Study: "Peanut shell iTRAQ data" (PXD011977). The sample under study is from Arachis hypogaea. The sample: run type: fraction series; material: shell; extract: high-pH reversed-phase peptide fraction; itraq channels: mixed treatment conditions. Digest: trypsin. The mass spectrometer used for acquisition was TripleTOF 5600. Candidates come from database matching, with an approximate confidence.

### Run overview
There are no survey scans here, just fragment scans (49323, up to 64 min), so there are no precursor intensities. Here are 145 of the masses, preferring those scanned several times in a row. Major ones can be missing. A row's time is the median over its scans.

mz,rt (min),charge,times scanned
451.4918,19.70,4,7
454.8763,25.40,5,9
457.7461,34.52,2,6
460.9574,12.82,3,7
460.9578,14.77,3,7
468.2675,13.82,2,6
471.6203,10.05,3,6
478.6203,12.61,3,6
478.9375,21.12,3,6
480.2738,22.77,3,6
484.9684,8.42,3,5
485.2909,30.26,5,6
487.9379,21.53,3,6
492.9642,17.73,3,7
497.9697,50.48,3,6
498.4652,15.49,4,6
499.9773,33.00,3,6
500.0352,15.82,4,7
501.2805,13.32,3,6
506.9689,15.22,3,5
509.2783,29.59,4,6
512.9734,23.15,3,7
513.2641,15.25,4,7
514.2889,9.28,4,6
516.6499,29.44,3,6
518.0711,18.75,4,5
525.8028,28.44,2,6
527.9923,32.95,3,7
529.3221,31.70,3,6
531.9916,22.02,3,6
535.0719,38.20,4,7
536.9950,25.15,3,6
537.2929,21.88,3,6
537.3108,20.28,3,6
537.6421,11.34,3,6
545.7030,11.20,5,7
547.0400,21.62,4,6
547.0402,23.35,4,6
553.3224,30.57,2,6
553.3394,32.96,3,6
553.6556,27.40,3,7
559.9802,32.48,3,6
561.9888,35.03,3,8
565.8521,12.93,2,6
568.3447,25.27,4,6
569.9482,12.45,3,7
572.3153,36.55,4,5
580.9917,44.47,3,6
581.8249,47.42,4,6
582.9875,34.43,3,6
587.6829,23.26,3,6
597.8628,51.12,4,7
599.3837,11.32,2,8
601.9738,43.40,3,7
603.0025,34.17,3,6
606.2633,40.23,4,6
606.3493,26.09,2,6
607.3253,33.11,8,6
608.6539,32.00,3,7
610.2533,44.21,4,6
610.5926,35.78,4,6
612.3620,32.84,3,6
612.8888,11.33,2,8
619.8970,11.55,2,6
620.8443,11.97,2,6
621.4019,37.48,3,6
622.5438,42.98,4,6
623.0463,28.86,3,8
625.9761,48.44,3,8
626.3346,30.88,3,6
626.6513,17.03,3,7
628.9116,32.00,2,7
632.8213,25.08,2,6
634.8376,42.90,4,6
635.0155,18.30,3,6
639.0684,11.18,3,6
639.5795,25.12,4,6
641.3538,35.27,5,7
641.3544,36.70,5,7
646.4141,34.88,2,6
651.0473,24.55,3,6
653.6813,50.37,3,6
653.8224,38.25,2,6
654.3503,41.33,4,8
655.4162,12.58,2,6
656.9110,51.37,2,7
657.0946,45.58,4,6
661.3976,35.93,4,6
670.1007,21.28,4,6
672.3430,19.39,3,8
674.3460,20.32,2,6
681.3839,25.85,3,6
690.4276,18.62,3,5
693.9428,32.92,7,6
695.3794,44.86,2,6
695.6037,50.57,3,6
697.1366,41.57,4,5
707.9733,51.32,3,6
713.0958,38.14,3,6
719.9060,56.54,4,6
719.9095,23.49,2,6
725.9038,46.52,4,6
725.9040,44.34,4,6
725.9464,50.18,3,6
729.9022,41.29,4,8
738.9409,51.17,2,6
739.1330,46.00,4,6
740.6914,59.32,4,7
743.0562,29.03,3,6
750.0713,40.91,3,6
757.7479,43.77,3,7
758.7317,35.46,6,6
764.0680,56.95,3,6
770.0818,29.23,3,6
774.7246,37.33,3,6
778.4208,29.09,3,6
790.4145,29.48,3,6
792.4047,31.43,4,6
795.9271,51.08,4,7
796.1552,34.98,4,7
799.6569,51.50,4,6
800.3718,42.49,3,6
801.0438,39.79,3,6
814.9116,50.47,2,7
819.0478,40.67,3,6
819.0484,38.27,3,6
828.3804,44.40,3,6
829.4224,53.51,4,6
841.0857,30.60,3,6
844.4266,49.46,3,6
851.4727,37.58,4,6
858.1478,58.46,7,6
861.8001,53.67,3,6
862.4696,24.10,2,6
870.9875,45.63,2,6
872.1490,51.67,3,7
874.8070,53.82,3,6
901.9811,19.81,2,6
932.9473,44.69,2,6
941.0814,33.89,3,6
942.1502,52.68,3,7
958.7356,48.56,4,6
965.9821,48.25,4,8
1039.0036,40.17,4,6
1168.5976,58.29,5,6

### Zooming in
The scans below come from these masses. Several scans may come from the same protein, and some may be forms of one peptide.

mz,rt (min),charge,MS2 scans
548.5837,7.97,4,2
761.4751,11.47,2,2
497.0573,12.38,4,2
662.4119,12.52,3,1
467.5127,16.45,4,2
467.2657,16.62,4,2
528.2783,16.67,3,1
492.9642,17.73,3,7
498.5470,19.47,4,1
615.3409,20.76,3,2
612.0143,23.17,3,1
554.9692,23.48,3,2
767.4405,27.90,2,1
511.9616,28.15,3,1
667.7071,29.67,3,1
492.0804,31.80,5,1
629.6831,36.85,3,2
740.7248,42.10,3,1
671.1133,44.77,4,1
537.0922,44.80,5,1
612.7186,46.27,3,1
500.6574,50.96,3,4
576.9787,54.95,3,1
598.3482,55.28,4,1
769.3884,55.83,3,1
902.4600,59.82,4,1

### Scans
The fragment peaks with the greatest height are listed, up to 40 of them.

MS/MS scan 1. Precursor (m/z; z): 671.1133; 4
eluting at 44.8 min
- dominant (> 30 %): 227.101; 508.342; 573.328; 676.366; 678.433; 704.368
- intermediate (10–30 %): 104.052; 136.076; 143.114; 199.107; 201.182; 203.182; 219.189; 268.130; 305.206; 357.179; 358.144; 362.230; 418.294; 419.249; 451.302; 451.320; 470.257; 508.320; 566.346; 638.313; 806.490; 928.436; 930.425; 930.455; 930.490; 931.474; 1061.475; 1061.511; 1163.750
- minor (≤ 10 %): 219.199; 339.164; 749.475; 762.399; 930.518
Best candidate: [iTRAQ8plex]-GGPGMPEMLTPTSAIMGAGLGK[iTRAQ8plex] (0.99)
Protein: dihydroxy-acid dehydratase (Ahy_A04g021271, A0A445DJW8)
Marked peaks:
104.052: imm M
199.107: TP internal
227.101: PE internal
362.230: b1+
419.249: b2+
451.320: y1+
470.257: PTSAI internal
508.342: y2+
573.328: b4+
676.366: a5+
678.433: y4+
704.368: b5+
749.475: y5+
806.490: y6+
930.455: b7+
1061.511: b8+

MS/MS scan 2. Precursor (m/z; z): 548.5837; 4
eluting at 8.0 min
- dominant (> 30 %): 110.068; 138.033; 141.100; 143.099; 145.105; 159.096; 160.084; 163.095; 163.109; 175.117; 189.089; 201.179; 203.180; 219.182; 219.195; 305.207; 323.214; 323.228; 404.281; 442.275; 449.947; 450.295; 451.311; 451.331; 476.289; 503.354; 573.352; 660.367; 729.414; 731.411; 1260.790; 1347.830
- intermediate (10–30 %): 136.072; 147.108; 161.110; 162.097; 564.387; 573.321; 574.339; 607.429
Best candidate: [iTRAQ8plex]-RK[iTRAQ8plex]PAAQSIASPLSTR (0.90)
Protein: DnaJ homolog subfamily C member (Ahy_B04g069245, A0A444ZC28)
Marked peaks:
175.117: y1+
449.947: b7+++
476.289: y4+
660.367: y6+
731.411: y7+
1260.790: b6+
1347.830: b7+

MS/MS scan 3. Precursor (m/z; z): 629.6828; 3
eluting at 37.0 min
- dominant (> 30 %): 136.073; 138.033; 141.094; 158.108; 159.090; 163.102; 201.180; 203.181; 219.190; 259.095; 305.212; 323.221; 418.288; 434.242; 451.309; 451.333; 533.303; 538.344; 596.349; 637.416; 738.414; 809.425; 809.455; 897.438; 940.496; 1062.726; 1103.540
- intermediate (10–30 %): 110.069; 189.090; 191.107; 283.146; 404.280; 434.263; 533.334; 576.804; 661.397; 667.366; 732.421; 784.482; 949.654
Best candidate: [iTRAQ8plex]-YAGAAAMYFVSK[iTRAQ8plex] (0.99)
Protein: Prostaglandin E synthase 2 (Ahy_A05g022856, A0A445D1R4)
Marked peaks:
136.073: imm Y
305.212: tag ion
451.309: y1+
538.344: y2+
637.416: y3+
667.366: b4+
738.414: b5+
784.482: y4+
809.455: b6+
940.496: b7+
1103.540: b8+

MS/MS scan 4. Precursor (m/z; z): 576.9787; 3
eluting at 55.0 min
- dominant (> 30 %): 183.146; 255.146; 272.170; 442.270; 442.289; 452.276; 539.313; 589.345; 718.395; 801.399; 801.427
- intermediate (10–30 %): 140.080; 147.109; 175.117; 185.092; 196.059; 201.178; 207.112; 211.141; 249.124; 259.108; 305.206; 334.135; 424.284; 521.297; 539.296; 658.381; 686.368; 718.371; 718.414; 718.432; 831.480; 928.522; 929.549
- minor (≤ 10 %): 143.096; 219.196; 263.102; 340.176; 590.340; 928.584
Best candidate: [iTRAQ8plex]-FSFDPLEFGIPR (0.99)
Protein: anthranilate phosphoribosyltransferase (Ahy_B10g100416, A0A444WWP2)
Marked peaks:
175.117: y1+
211.141: PL internal
255.146: y2-NH3+
263.102: FD internal
272.170: y2+
334.135: EFG internal
424.284: a1+
442.270: y4+
452.276: b1+
521.297: b2-H2O+
539.313: b2+
589.345: y5+
658.381: a3+
686.368: b3+
718.395: y6+
801.399: b4+
831.480: y7+
928.522: y8+

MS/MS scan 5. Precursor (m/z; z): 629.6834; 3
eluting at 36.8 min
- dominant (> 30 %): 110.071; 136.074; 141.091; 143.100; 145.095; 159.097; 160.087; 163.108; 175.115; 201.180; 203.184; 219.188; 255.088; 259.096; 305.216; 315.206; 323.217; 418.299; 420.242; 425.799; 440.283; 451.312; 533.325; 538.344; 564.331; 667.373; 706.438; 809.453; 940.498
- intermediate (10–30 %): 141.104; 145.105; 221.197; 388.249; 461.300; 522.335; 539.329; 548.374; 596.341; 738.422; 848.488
Same precursor as scan 3 and at about the same time. Shared peaks include that scan's b4+, b5+, b6+, b7+, y1+ and y2+.
Best candidate: [iTRAQ8plex]-YAGAAAMYFVSK[iTRAQ8plex] (0.99)
Protein: Prostaglandin E synthase 2 (Ahy_A05g022856, A0A445D1R4)
Marked peaks:
136.074: imm Y
305.216: tag ion
440.283: a1+
451.312: y1+
538.344: y2+
596.341: b3+
667.373: b4+
738.422: b5+
809.453: b6+
940.498: b7+

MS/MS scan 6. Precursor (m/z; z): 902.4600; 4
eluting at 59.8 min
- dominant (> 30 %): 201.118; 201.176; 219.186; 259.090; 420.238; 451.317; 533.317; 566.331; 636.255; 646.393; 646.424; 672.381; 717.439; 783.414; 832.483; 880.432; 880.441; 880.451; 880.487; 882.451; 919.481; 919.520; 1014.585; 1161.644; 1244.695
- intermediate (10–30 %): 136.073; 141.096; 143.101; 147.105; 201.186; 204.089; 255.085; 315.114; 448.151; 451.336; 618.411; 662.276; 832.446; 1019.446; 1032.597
Best candidate: [iTRAQ8plex]-DLIADSIETVMSAQWYDGNISIPGC[Carbamidomethyl]DK[iTRAQ8plex] (0.90)
Protein: dihydroxy-acid dehydratase (Ahy_A04g021271, A0A445DJW8)
Marked peaks:
315.114: PGC[Carbamidomethyl] internal
420.238: b1+
451.317: y1+
533.317: b2+
618.411: a3+
717.439: b4+
832.483: b5+
880.451: y5+
919.520: b6+
1014.585: b7-H2O+
1032.597: b7+
1161.644: b8+

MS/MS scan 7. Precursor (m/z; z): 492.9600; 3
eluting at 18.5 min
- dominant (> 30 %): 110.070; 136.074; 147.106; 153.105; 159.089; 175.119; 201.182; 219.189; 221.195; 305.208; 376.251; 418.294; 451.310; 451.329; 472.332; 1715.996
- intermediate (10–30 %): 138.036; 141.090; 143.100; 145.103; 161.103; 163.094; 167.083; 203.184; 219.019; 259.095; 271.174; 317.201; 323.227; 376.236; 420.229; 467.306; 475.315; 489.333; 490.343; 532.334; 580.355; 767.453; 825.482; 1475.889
Best candidate: [iTRAQ8plex]-ALYGGTHALLR selected as M+1 (0.75)
Protein: Methionine gamma-lyase (Ahy_B09g097316, A0A444XPF7), if the peptide is right
Marked peaks:
110.070: imm H
136.074: imm Y
175.119: y1+
271.174: y2-NH3+
376.251: b1+
472.332: y4+
489.333: b2+
767.453: y7+

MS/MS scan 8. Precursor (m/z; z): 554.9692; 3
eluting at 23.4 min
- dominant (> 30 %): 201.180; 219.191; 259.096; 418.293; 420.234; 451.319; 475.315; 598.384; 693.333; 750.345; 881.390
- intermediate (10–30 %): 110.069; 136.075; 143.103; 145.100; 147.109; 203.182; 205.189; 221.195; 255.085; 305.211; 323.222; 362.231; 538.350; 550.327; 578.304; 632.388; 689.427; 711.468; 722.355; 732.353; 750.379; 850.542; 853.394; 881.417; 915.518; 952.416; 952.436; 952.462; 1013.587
Best candidate: [iTRAQ8plex]-DGTN[Deamidated]GMAIFK[iTRAQ8plex] (0.99)
Protein: Photosystem II reaction center Psb28 protein (Ahy_B02g058822, A0A445AFG8)
Marked peaks:
305.211: tag ion
420.234: b1+
451.319: y1+
578.304: b3+
598.384: y2+
693.333: b4+
711.468: y3+
722.355: a5+
732.353: b5-H2O+
750.345: b5+
853.394: a6+
881.390: b6+
952.436: b7+

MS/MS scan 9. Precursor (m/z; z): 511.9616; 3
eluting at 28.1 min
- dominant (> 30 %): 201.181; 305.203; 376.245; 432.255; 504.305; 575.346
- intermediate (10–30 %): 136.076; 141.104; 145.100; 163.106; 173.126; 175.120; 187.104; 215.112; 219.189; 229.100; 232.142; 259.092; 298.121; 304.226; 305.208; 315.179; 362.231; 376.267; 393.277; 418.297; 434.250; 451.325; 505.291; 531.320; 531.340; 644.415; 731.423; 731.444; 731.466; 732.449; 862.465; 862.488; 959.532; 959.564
Best candidate: [iTRAQ8plex]-AQAPMSIVSLGR (0.99)
Protein: FAD/NAD(P)-binding domain-containing protein (Ahy_A03g015805, A0A445E1J5)
Marked peaks:
175.120: y1+
215.112: y2-NH3+
229.100: PM internal
232.142: y2+
376.245: b1+
432.255: y4+
504.305: b2+
531.320: y5+
575.346: b3+
644.415: y6+
731.444: y7+
862.488: y8+
959.532: y9+

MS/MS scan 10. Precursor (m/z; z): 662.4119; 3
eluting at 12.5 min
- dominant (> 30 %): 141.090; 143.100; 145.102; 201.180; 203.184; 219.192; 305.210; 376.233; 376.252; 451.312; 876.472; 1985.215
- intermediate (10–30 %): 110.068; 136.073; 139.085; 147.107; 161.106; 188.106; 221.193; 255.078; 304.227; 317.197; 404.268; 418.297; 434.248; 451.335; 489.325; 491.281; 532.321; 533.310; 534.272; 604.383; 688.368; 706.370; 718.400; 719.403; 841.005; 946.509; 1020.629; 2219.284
Best candidate: [iTRAQ8plex]-AIGGDLDGVK[iTRAQ8plex]K[iTRAQ8plex] (0.99)
Protein: Proton pump-interactor (Ahy_B08g092608, A0A444Y454)
Marked peaks:
305.210: tag ion
376.252: b1+
451.312: y1+
489.325: b2+
718.400: b5+
946.509: b7+
1985.215: parent+

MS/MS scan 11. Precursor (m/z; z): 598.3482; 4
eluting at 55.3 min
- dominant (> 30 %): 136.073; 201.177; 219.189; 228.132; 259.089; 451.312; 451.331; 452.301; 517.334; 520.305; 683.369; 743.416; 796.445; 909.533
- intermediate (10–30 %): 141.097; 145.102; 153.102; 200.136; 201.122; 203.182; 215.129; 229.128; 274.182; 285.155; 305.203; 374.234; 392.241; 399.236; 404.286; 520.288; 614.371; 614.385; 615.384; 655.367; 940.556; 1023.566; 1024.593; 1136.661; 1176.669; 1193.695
Best candidate: [iTRAQ8plex]-SQYLLNLGILDIEYK[iTRAQ8plex] (0.99)
Protein: Expansin-like A2 (Ahy_A03g016217, A0A445E2S8)
Marked peaks:
136.073: imm Y
228.132: LN internal
285.155: NLG internal
392.241: b1+
451.312: y1+
520.305: b2+
614.385: y2+
655.367: a3+
683.369: b3+
743.416: y3+
796.445: b4+
909.533: b5+
1023.566: b6+
1136.661: b7+
1176.669: b8-NH3+
1193.695: b8+

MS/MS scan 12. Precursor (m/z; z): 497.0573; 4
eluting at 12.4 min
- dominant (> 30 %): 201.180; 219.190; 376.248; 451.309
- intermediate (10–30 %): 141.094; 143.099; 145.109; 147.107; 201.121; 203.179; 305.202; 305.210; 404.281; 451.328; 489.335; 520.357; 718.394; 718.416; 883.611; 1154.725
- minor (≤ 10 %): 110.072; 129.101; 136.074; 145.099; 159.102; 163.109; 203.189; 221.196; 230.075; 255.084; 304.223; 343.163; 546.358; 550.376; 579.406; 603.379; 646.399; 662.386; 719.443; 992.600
The same neutral mass as scan 10, in a different charge state and at about the same time. The peaks in common include scan 10's b1+, b2+ and b5+.
Best candidate: [iTRAQ8plex]-AIGGDLDGVK[iTRAQ8plex]K[iTRAQ8plex] (0.99)
Protein: Proton pump-interactor (Ahy_B08g092608, A0A444Y454)
Marked peaks:
230.075: GGD internal
305.210: tag ion
376.248: b1+
489.335: b2+
520.357: y4++
546.358: b3+
603.379: b4+
718.394: b5+
883.611: y2+
1154.725: y5+

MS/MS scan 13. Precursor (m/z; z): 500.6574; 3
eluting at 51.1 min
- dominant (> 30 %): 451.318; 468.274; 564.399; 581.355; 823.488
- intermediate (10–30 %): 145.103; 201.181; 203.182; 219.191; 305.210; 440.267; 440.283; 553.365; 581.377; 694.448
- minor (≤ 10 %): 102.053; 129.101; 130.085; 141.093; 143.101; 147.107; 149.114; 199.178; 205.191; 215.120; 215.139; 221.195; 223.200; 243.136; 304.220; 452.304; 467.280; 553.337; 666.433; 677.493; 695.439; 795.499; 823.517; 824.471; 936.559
Best candidate: [iTRAQ8plex]-YLLELLK[iTRAQ8plex] (0.99)
Protein: dihydroxy-acid dehydratase (Ahy_A04g021271, A0A445DJW8)
Marked peaks:
215.139: LE-CO internal
243.136: LE internal
305.210: tag ion
440.283: a1+
451.318: y1+
468.274: b1+
553.365: a2+
564.399: y2+
581.355: b2+
677.493: y3+
694.448: b3+
823.488: b4+
936.559: b5+

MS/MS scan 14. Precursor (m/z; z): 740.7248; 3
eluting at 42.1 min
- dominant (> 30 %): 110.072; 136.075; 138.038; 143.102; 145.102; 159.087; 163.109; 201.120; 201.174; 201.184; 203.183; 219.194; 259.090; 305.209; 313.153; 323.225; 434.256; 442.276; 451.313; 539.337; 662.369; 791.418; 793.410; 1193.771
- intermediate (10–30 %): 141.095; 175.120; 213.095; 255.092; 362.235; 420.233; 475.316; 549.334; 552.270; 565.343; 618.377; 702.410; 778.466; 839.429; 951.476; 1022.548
Best candidate: no confident match

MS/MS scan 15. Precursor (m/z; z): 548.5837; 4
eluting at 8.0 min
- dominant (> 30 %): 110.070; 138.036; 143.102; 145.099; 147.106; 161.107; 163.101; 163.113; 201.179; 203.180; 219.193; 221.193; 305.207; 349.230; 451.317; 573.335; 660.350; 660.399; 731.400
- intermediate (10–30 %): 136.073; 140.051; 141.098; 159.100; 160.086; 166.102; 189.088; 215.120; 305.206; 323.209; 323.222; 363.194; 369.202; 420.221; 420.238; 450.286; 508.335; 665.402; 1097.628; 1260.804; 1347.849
Same precursor as scan 2 and at about the same time. Shared peaks include that scan's b6+, b7+ and y7+.
Best candidate: [iTRAQ8plex]-RK[iTRAQ8plex]PAAQSIASPLSTR (0.90)
Protein: DnaJ homolog subfamily C member (Ahy_B04g069245, A0A444ZC28)
Marked peaks:
363.194: y3+
573.335: y5+
665.402: b7-H2O++
731.400: y7+
1260.804: b6+
1347.849: b7+

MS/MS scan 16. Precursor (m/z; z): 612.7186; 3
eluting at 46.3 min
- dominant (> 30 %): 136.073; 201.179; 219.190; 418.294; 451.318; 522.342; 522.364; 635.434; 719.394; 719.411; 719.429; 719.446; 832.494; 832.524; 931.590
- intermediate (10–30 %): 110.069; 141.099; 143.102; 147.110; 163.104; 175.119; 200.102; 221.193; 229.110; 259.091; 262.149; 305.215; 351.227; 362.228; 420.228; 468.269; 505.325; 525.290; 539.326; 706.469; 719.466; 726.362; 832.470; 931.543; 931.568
Best candidate: [iTRAQ8plex]-LSVDLVAQALAK[iTRAQ8plex] (0.99)
Protein: SET domain-containing protein (Ahy_Scaffold1g107354, A0A444WVH7)
Marked peaks:
418.294: b1+
451.318: y1+
505.325: b2+
522.364: y2+
635.434: y3+
706.469: y4+
719.429: b4+
832.494: b5+
931.568: b6+

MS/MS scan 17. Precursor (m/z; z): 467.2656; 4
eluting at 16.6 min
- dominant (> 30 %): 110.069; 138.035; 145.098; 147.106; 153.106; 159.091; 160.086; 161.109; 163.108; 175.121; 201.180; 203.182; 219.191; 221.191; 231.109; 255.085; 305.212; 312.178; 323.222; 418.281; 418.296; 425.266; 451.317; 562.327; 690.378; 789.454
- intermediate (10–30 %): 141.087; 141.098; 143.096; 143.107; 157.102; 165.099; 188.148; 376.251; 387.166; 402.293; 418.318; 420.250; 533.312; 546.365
Best candidate: [iTRAQ8plex]-LQQFQQVQHLHR (0.99)
Protein: Vacuolar protein 14 C-terminal Fig4-binding domain-containing protein (Ahy_B03g062460, A0A444ZUB6)
Marked peaks:
110.069: imm H
175.121: y1+
312.178: y2+
418.296: b1+
425.266: y3+
546.365: b2+
562.327: y4+
690.378: y5+
789.454: y6+

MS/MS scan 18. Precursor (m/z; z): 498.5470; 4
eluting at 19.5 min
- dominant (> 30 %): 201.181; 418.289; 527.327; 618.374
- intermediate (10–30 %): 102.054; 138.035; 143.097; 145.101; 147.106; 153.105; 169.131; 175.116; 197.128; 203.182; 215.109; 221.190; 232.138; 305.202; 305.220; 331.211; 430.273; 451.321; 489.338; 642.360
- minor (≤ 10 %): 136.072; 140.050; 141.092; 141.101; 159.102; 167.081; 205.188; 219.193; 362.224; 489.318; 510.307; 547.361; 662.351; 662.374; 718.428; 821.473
Best candidate: [iTRAQ8plex]-LAEEGK[iTRAQ8plex]LDPVVGR (0.99)
Protein: Clp R domain-containing protein (Ahy_A08g041178, A0A445C1V2)
Marked peaks:
102.054: imm E
169.131: PV-CO internal
175.116: y1+
197.128: PV internal
215.109: y2-NH3+
232.138: y2+
331.211: y3+
418.289: b1+
430.273: y4+
489.338: b2+
510.307: y5-NH3+
527.327: y5+
618.374: b3+
642.360: y6+

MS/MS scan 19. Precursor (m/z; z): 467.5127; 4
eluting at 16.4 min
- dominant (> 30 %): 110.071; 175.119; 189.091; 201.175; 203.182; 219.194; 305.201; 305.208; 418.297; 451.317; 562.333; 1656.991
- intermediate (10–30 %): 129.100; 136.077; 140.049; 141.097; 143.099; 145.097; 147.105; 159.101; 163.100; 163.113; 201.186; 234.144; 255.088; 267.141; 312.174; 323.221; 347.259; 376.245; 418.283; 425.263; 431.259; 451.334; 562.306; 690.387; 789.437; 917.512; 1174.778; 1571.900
Best candidate: [iTRAQ8plex]-LQQFQQVQHLHR selected as M+1 (0.45); or [iTRAQ8plex]-LQQFQ[Deamidated]QVQHLHR (0.20); or [iTRAQ8plex]-LQQ[Deamidated]FQQVQHLHR (0.15); or [iTRAQ8plex]-LQ[Deamidated]QFQQVQHLHR (0.15)
The 1 Da shift has two readings: isotope or deamidation.
Protein: Vacuolar protein 14 C-terminal Fig4-binding domain-containing protein (Ahy_B03g062460, A0A444ZUB6)
Marked peaks under the best match:
110.071: imm H
175.119: y1+
312.174: y2+
418.297: b1+
425.263: y3+
690.387: y5+
789.437: y6+
917.512: y7+

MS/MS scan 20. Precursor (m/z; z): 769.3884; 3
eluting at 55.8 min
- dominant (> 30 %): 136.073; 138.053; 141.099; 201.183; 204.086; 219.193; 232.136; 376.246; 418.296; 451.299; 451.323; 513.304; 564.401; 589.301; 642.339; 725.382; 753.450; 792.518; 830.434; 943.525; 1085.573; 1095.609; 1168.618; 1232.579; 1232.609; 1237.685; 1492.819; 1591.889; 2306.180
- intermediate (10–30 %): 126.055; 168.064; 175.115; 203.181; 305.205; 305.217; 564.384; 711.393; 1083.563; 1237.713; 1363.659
Best candidate: [iTRAQ8plex]-AHPDVFNM[Oxidation]MLQILEDGR (0.70); or [iTRAQ8plex]-AHPDVFNMM[Oxidation]LQILEDGR (0.25)
Localization is not certain.
Protein: Clp R domain-containing protein (Ahy_A08g041178, A0A445C1V2)
Marked peaks under the best match:
232.136: y2+
376.246: b1+
513.304: b2+
589.301: y5+
725.382: b4+
830.434: y7+
943.525: y8+
1085.573: b7+
1232.609: b8+
1363.659: b9+

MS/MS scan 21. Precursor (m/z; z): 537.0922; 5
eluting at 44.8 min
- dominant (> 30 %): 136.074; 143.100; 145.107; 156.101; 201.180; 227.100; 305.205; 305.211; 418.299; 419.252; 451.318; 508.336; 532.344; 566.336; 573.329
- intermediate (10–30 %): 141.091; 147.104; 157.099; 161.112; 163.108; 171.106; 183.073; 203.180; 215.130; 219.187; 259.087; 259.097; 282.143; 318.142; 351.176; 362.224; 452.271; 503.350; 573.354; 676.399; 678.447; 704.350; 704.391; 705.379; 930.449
The same neutral mass as scan 1, at another charge and at about the same time. Recurring here: that scan's b2+, b4+, b7+, y1+, y2+ and y4+.
Best candidate: [iTRAQ8plex]-GGPGMPEMLTPTSAIMGAGLGK[iTRAQ8plex] (0.90)
Protein: dihydroxy-acid dehydratase (Ahy_A04g021271, A0A445DJW8)
Marked peaks:
305.211: tag ion
419.252: b2+
451.318: y1+
508.336: y2+
573.329: b4+
678.447: y4+
930.449: b7+

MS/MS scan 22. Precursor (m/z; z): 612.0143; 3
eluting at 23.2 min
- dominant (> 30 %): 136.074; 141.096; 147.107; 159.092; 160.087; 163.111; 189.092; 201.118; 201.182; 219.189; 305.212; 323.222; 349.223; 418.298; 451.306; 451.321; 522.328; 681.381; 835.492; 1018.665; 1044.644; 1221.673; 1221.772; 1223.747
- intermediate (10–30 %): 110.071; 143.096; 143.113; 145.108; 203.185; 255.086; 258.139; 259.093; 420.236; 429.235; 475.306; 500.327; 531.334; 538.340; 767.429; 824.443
Best candidate: unknown

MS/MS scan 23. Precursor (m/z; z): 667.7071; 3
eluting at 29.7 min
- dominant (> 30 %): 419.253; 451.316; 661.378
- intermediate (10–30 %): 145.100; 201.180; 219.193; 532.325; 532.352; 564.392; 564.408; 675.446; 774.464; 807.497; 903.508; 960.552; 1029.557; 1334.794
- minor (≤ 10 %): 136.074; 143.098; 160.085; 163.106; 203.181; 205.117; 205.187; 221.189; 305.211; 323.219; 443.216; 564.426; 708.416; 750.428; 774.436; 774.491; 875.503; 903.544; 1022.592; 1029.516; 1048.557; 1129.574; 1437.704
Best candidate: [iTRAQ8plex]-NIELEGSFDQIK[iTRAQ8plex] (0.99)
Protein: Zinc finger CCCH domain-containing protein (Ahy_B09g099446, A0A444XUN6)
Marked peaks:
305.211: tag ion
419.253: b1+
451.316: y1+
564.408: y2+
661.378: b3+
774.464: b4+
807.497: y4+
903.508: b5+
1029.557: b7-H2O+
1437.704: b10+

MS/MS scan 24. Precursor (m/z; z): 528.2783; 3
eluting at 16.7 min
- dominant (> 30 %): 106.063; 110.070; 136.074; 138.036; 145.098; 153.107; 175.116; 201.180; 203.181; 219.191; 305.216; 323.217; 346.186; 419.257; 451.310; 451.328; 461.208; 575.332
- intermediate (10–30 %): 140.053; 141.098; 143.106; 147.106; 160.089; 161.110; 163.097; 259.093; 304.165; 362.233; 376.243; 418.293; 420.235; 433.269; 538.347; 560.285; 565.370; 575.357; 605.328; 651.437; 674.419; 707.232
Best candidate: [iTRAQ8plex]-NVGVFVDSN[Deamidated]GNR (0.35)
Protein: Miraculin (Ahy_B05g074359, A0A444YYM6), if the peptide is right
Marked peaks:
175.116: y1+
305.216: tag ion
346.186: y3+
419.257: b1+
461.208: y4+
674.419: b4+

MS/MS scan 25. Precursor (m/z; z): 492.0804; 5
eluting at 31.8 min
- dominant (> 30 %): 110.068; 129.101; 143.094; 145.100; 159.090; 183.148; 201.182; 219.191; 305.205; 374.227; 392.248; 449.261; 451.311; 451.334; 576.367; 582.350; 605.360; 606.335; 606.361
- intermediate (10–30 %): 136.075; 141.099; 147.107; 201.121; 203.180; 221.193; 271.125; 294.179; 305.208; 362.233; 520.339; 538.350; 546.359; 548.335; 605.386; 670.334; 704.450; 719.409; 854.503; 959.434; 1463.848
Best candidate: [iTRAQ8plex]-SGVGVASMGVMRPELVMK[iTRAQ8plex] (0.90)
Protein: V-type proton ATPase proteolipid subunit (Ahy_A07g035609, A0A444Z9B4)
Marked peaks:
392.248: b1+
449.261: b2+
451.311: y1+
520.339: a3+
548.335: b3+
582.350: y2+
605.360: b4+
1463.848: y10+

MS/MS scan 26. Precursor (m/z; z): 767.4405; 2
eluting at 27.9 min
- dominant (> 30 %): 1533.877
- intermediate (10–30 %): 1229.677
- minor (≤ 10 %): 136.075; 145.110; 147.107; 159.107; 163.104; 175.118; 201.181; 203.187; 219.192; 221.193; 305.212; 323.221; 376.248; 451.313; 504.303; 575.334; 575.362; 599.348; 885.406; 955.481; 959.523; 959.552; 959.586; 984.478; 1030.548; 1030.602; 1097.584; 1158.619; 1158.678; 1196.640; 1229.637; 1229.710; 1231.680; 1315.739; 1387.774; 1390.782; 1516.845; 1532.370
The same neutral mass as scan 9, in a different charge state and at about the same time. Recurring here: that scan's b1+, b2+, b3+, y1+ and y9+.
Best candidate: [iTRAQ8plex]-AQAPMSIVSLGR (0.90)
Protein: FAD/NAD(P)-binding domain-containing protein (Ahy_A03g015805, A0A445E1J5)
Marked peaks:
175.118: y1+
305.212: tag ion
376.248: b1+
504.303: b2+
575.334: b3+
959.523: y9+
1030.548: y10+
1158.619: y11+

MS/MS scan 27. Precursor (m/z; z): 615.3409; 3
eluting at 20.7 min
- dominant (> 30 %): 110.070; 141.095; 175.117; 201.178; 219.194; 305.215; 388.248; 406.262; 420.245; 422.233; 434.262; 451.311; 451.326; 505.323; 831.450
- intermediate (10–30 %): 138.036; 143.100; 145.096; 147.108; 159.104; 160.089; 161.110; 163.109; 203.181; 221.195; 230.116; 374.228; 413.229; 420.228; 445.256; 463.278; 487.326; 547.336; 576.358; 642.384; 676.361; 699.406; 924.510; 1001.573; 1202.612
Best candidate: [iTRAQ8plex]-TVHGGSVAGVSNLWR (0.99)
Protein: Expansin-like EG45 domain-containing protein (Ahy_B01g053563, A0A445AS24)
Marked peaks:
110.070: imm H
175.117: y1+
406.262: b1+
413.229: b6-H2O++
422.233: b6++
487.326: b2-H2O+
505.323: b2+
642.384: b3+
699.406: b4+
831.450: y7+
924.510: b7-H2O+
1202.612: y12+

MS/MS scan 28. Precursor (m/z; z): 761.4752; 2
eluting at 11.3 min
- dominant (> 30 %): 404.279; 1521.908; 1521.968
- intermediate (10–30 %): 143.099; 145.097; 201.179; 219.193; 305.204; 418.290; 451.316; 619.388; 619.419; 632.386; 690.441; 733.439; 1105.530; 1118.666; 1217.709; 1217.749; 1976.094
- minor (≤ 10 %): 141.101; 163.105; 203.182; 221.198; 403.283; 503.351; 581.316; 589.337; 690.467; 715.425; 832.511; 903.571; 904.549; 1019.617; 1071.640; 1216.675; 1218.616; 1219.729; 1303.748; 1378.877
Best candidate: [iTRAQ8plex]-VVETVAPAK[iTRAQ8plex] (0.99)
Protein: Proton pump-interactor (Ahy_B08g092608, A0A444Y454)
Marked peaks:
404.279: b1+
451.316: y1+
503.351: b2+
619.419: y3+
632.386: b3+
690.441: y4+
715.425: b4-H2O+
733.439: b4+
832.511: b5+
1019.617: y7+
1071.640: b8+
1118.666: y8+

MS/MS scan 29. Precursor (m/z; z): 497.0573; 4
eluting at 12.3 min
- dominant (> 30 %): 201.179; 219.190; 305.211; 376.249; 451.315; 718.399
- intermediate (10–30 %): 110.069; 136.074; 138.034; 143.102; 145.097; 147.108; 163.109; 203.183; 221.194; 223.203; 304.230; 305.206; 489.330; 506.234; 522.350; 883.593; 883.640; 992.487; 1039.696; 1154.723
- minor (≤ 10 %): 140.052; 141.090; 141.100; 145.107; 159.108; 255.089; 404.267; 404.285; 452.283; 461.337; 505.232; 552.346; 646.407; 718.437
The same precursor as scan 12 and at about the same time. The peaks in common include scan 12's b1+, b2+, b5+ and y5+.
Best candidate: [iTRAQ8plex]-AIGGDLDGVK[iTRAQ8plex]K[iTRAQ8plex] (0.99)
Protein: Proton pump-interactor (Ahy_B08g092608, A0A444Y454)
Marked peaks:
305.211: tag ion
376.249: b1+
451.315: y1+
461.337: a2+
489.330: b2+
718.399: b5+
1039.696: y4+
1154.723: y5+

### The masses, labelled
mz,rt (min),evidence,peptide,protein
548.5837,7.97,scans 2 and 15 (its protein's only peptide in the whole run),[iTRAQ8plex]-RK[iTRAQ8plex]PAAQSIASPLSTR,DnaJ homolog subfamily C member (A0A444ZC28) (rests on one peptide)
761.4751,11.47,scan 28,[iTRAQ8plex]-VVETVAPAK[iTRAQ8plex],Proton pump-interactor (A0A444Y454)
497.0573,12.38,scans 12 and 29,[iTRAQ8plex]-AIGGDLDGVK[iTRAQ8plex]K[iTRAQ8plex],Proton pump-interactor (A0A444Y454)
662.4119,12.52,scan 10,[iTRAQ8plex]-AIGGDLDGVK[iTRAQ8plex]K[iTRAQ8plex],Proton pump-interactor (A0A444Y454)
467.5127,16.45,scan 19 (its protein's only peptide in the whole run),[iTRAQ8plex]-LQQFQQVQHLHR selected as M+1 (uncertain),Vacuolar protein 14 C-terminal Fig4-binding domain-containing protein (A0A444ZUB6) (rests on one peptide)
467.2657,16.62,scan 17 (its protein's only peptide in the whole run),[iTRAQ8plex]-LQQFQQVQHLHR,Vacuolar protein 14 C-terminal Fig4-binding domain-containing protein (A0A444ZUB6) (rests on one peptide)
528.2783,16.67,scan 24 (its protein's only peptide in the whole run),[iTRAQ8plex]-NVGVFVDSN[Deamidated]GNR (only a guess),"Miraculin (A0A444YYM6), if the peptide is right (rests on one peptide)"
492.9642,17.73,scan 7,[iTRAQ8plex]-ALYGGTHALLR selected as M+1 (uncertain),"Methionine gamma-lyase (A0A444XPF7), if the peptide is right"
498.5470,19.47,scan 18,[iTRAQ8plex]-LAEEGK[iTRAQ8plex]LDPVVGR,Clp R domain-containing protein (A0A445C1V2)
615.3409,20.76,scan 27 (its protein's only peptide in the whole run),[iTRAQ8plex]-TVHGGSVAGVSNLWR,Expansin-like EG45 domain-containing protein (A0A445AS24) (rests on one peptide)
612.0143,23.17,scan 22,unassigned,-
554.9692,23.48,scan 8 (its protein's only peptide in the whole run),[iTRAQ8plex]-DGTN[Deamidated]GMAIFK[iTRAQ8plex],Photosystem II reaction center Psb28 protein (A0A445AFG8) (rests on one peptide)
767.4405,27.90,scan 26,[iTRAQ8plex]-AQAPMSIVSLGR,FAD/NAD(P)-binding domain-containing protein (A0A445E1J5)
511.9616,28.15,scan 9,[iTRAQ8plex]-AQAPMSIVSLGR,FAD/NAD(P)-binding domain-containing protein (A0A445E1J5)
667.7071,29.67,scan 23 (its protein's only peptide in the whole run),[iTRAQ8plex]-NIELEGSFDQIK[iTRAQ8plex],Zinc finger CCCH domain-containing protein (A0A444XUN6) (rests on one peptide)
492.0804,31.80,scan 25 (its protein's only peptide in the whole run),[iTRAQ8plex]-SGVGVASMGVMRPELVMK[iTRAQ8plex],V-type proton ATPase proteolipid subunit (A0A444Z9B4) (rests on one peptide)
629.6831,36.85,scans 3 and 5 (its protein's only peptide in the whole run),[iTRAQ8plex]-YAGAAAMYFVSK[iTRAQ8plex],Prostaglandin E synthase 2 (A0A445D1R4) (rests on one peptide)
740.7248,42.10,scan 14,unassigned,-
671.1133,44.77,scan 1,[iTRAQ8plex]-GGPGMPEMLTPTSAIMGAGLGK[iTRAQ8plex],dihydroxy-acid dehydratase (A0A445DJW8)
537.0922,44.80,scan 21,[iTRAQ8plex]-GGPGMPEMLTPTSAIMGAGLGK[iTRAQ8plex],dihydroxy-acid dehydratase (A0A445DJW8)
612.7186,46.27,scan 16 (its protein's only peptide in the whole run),[iTRAQ8plex]-LSVDLVAQALAK[iTRAQ8plex],SET domain-containing protein (A0A444WVH7) (rests on one peptide)
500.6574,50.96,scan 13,[iTRAQ8plex]-YLLELLK[iTRAQ8plex],dihydroxy-acid dehydratase (A0A445DJW8)
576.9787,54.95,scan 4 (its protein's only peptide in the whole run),[iTRAQ8plex]-FSFDPLEFGIPR,anthranilate phosphoribosyltransferase (A0A444WWP2) (rests on one peptide)
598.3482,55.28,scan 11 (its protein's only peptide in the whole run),[iTRAQ8plex]-SQYLLNLGILDIEYK[iTRAQ8plex],Expansin-like A2 (A0A445E2S8) (rests on one peptide)
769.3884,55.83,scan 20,[iTRAQ8plex]-AHPDVFNM[Oxidation]MLQILEDGR (site uncertain),Clp R domain-containing protein (A0A445C1V2)
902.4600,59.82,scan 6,[iTRAQ8plex]-DLIADSIETVMSAQWYDGNISIPGC[Carbamidomethyl]DK[iTRAQ8plex],dihydroxy-acid dehydratase (A0A445DJW8)

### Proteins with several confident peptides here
- Scans 1, 6, 13 and 21: 3 peptides of dihydroxy-acid dehydratase (Ahy_A04g021271, A0A445DJW8). These scans cover residues 147-173, 286-292 and 489-510 of its 606 residues.
- Scans 10, 12, 28 and 29: 2 peptides of Proton pump-interactor (Ahy_B08g092608, A0A444Y454). These scans cover residues 277-287 and 425-433 of its 654 residues.
- Scans 18 and 20: 2 peptides of Clp R domain-containing protein (Ahy_A08g041178, A0A445C1V2). These scans cover residues 300-312 and 755-771 of its 958 residues.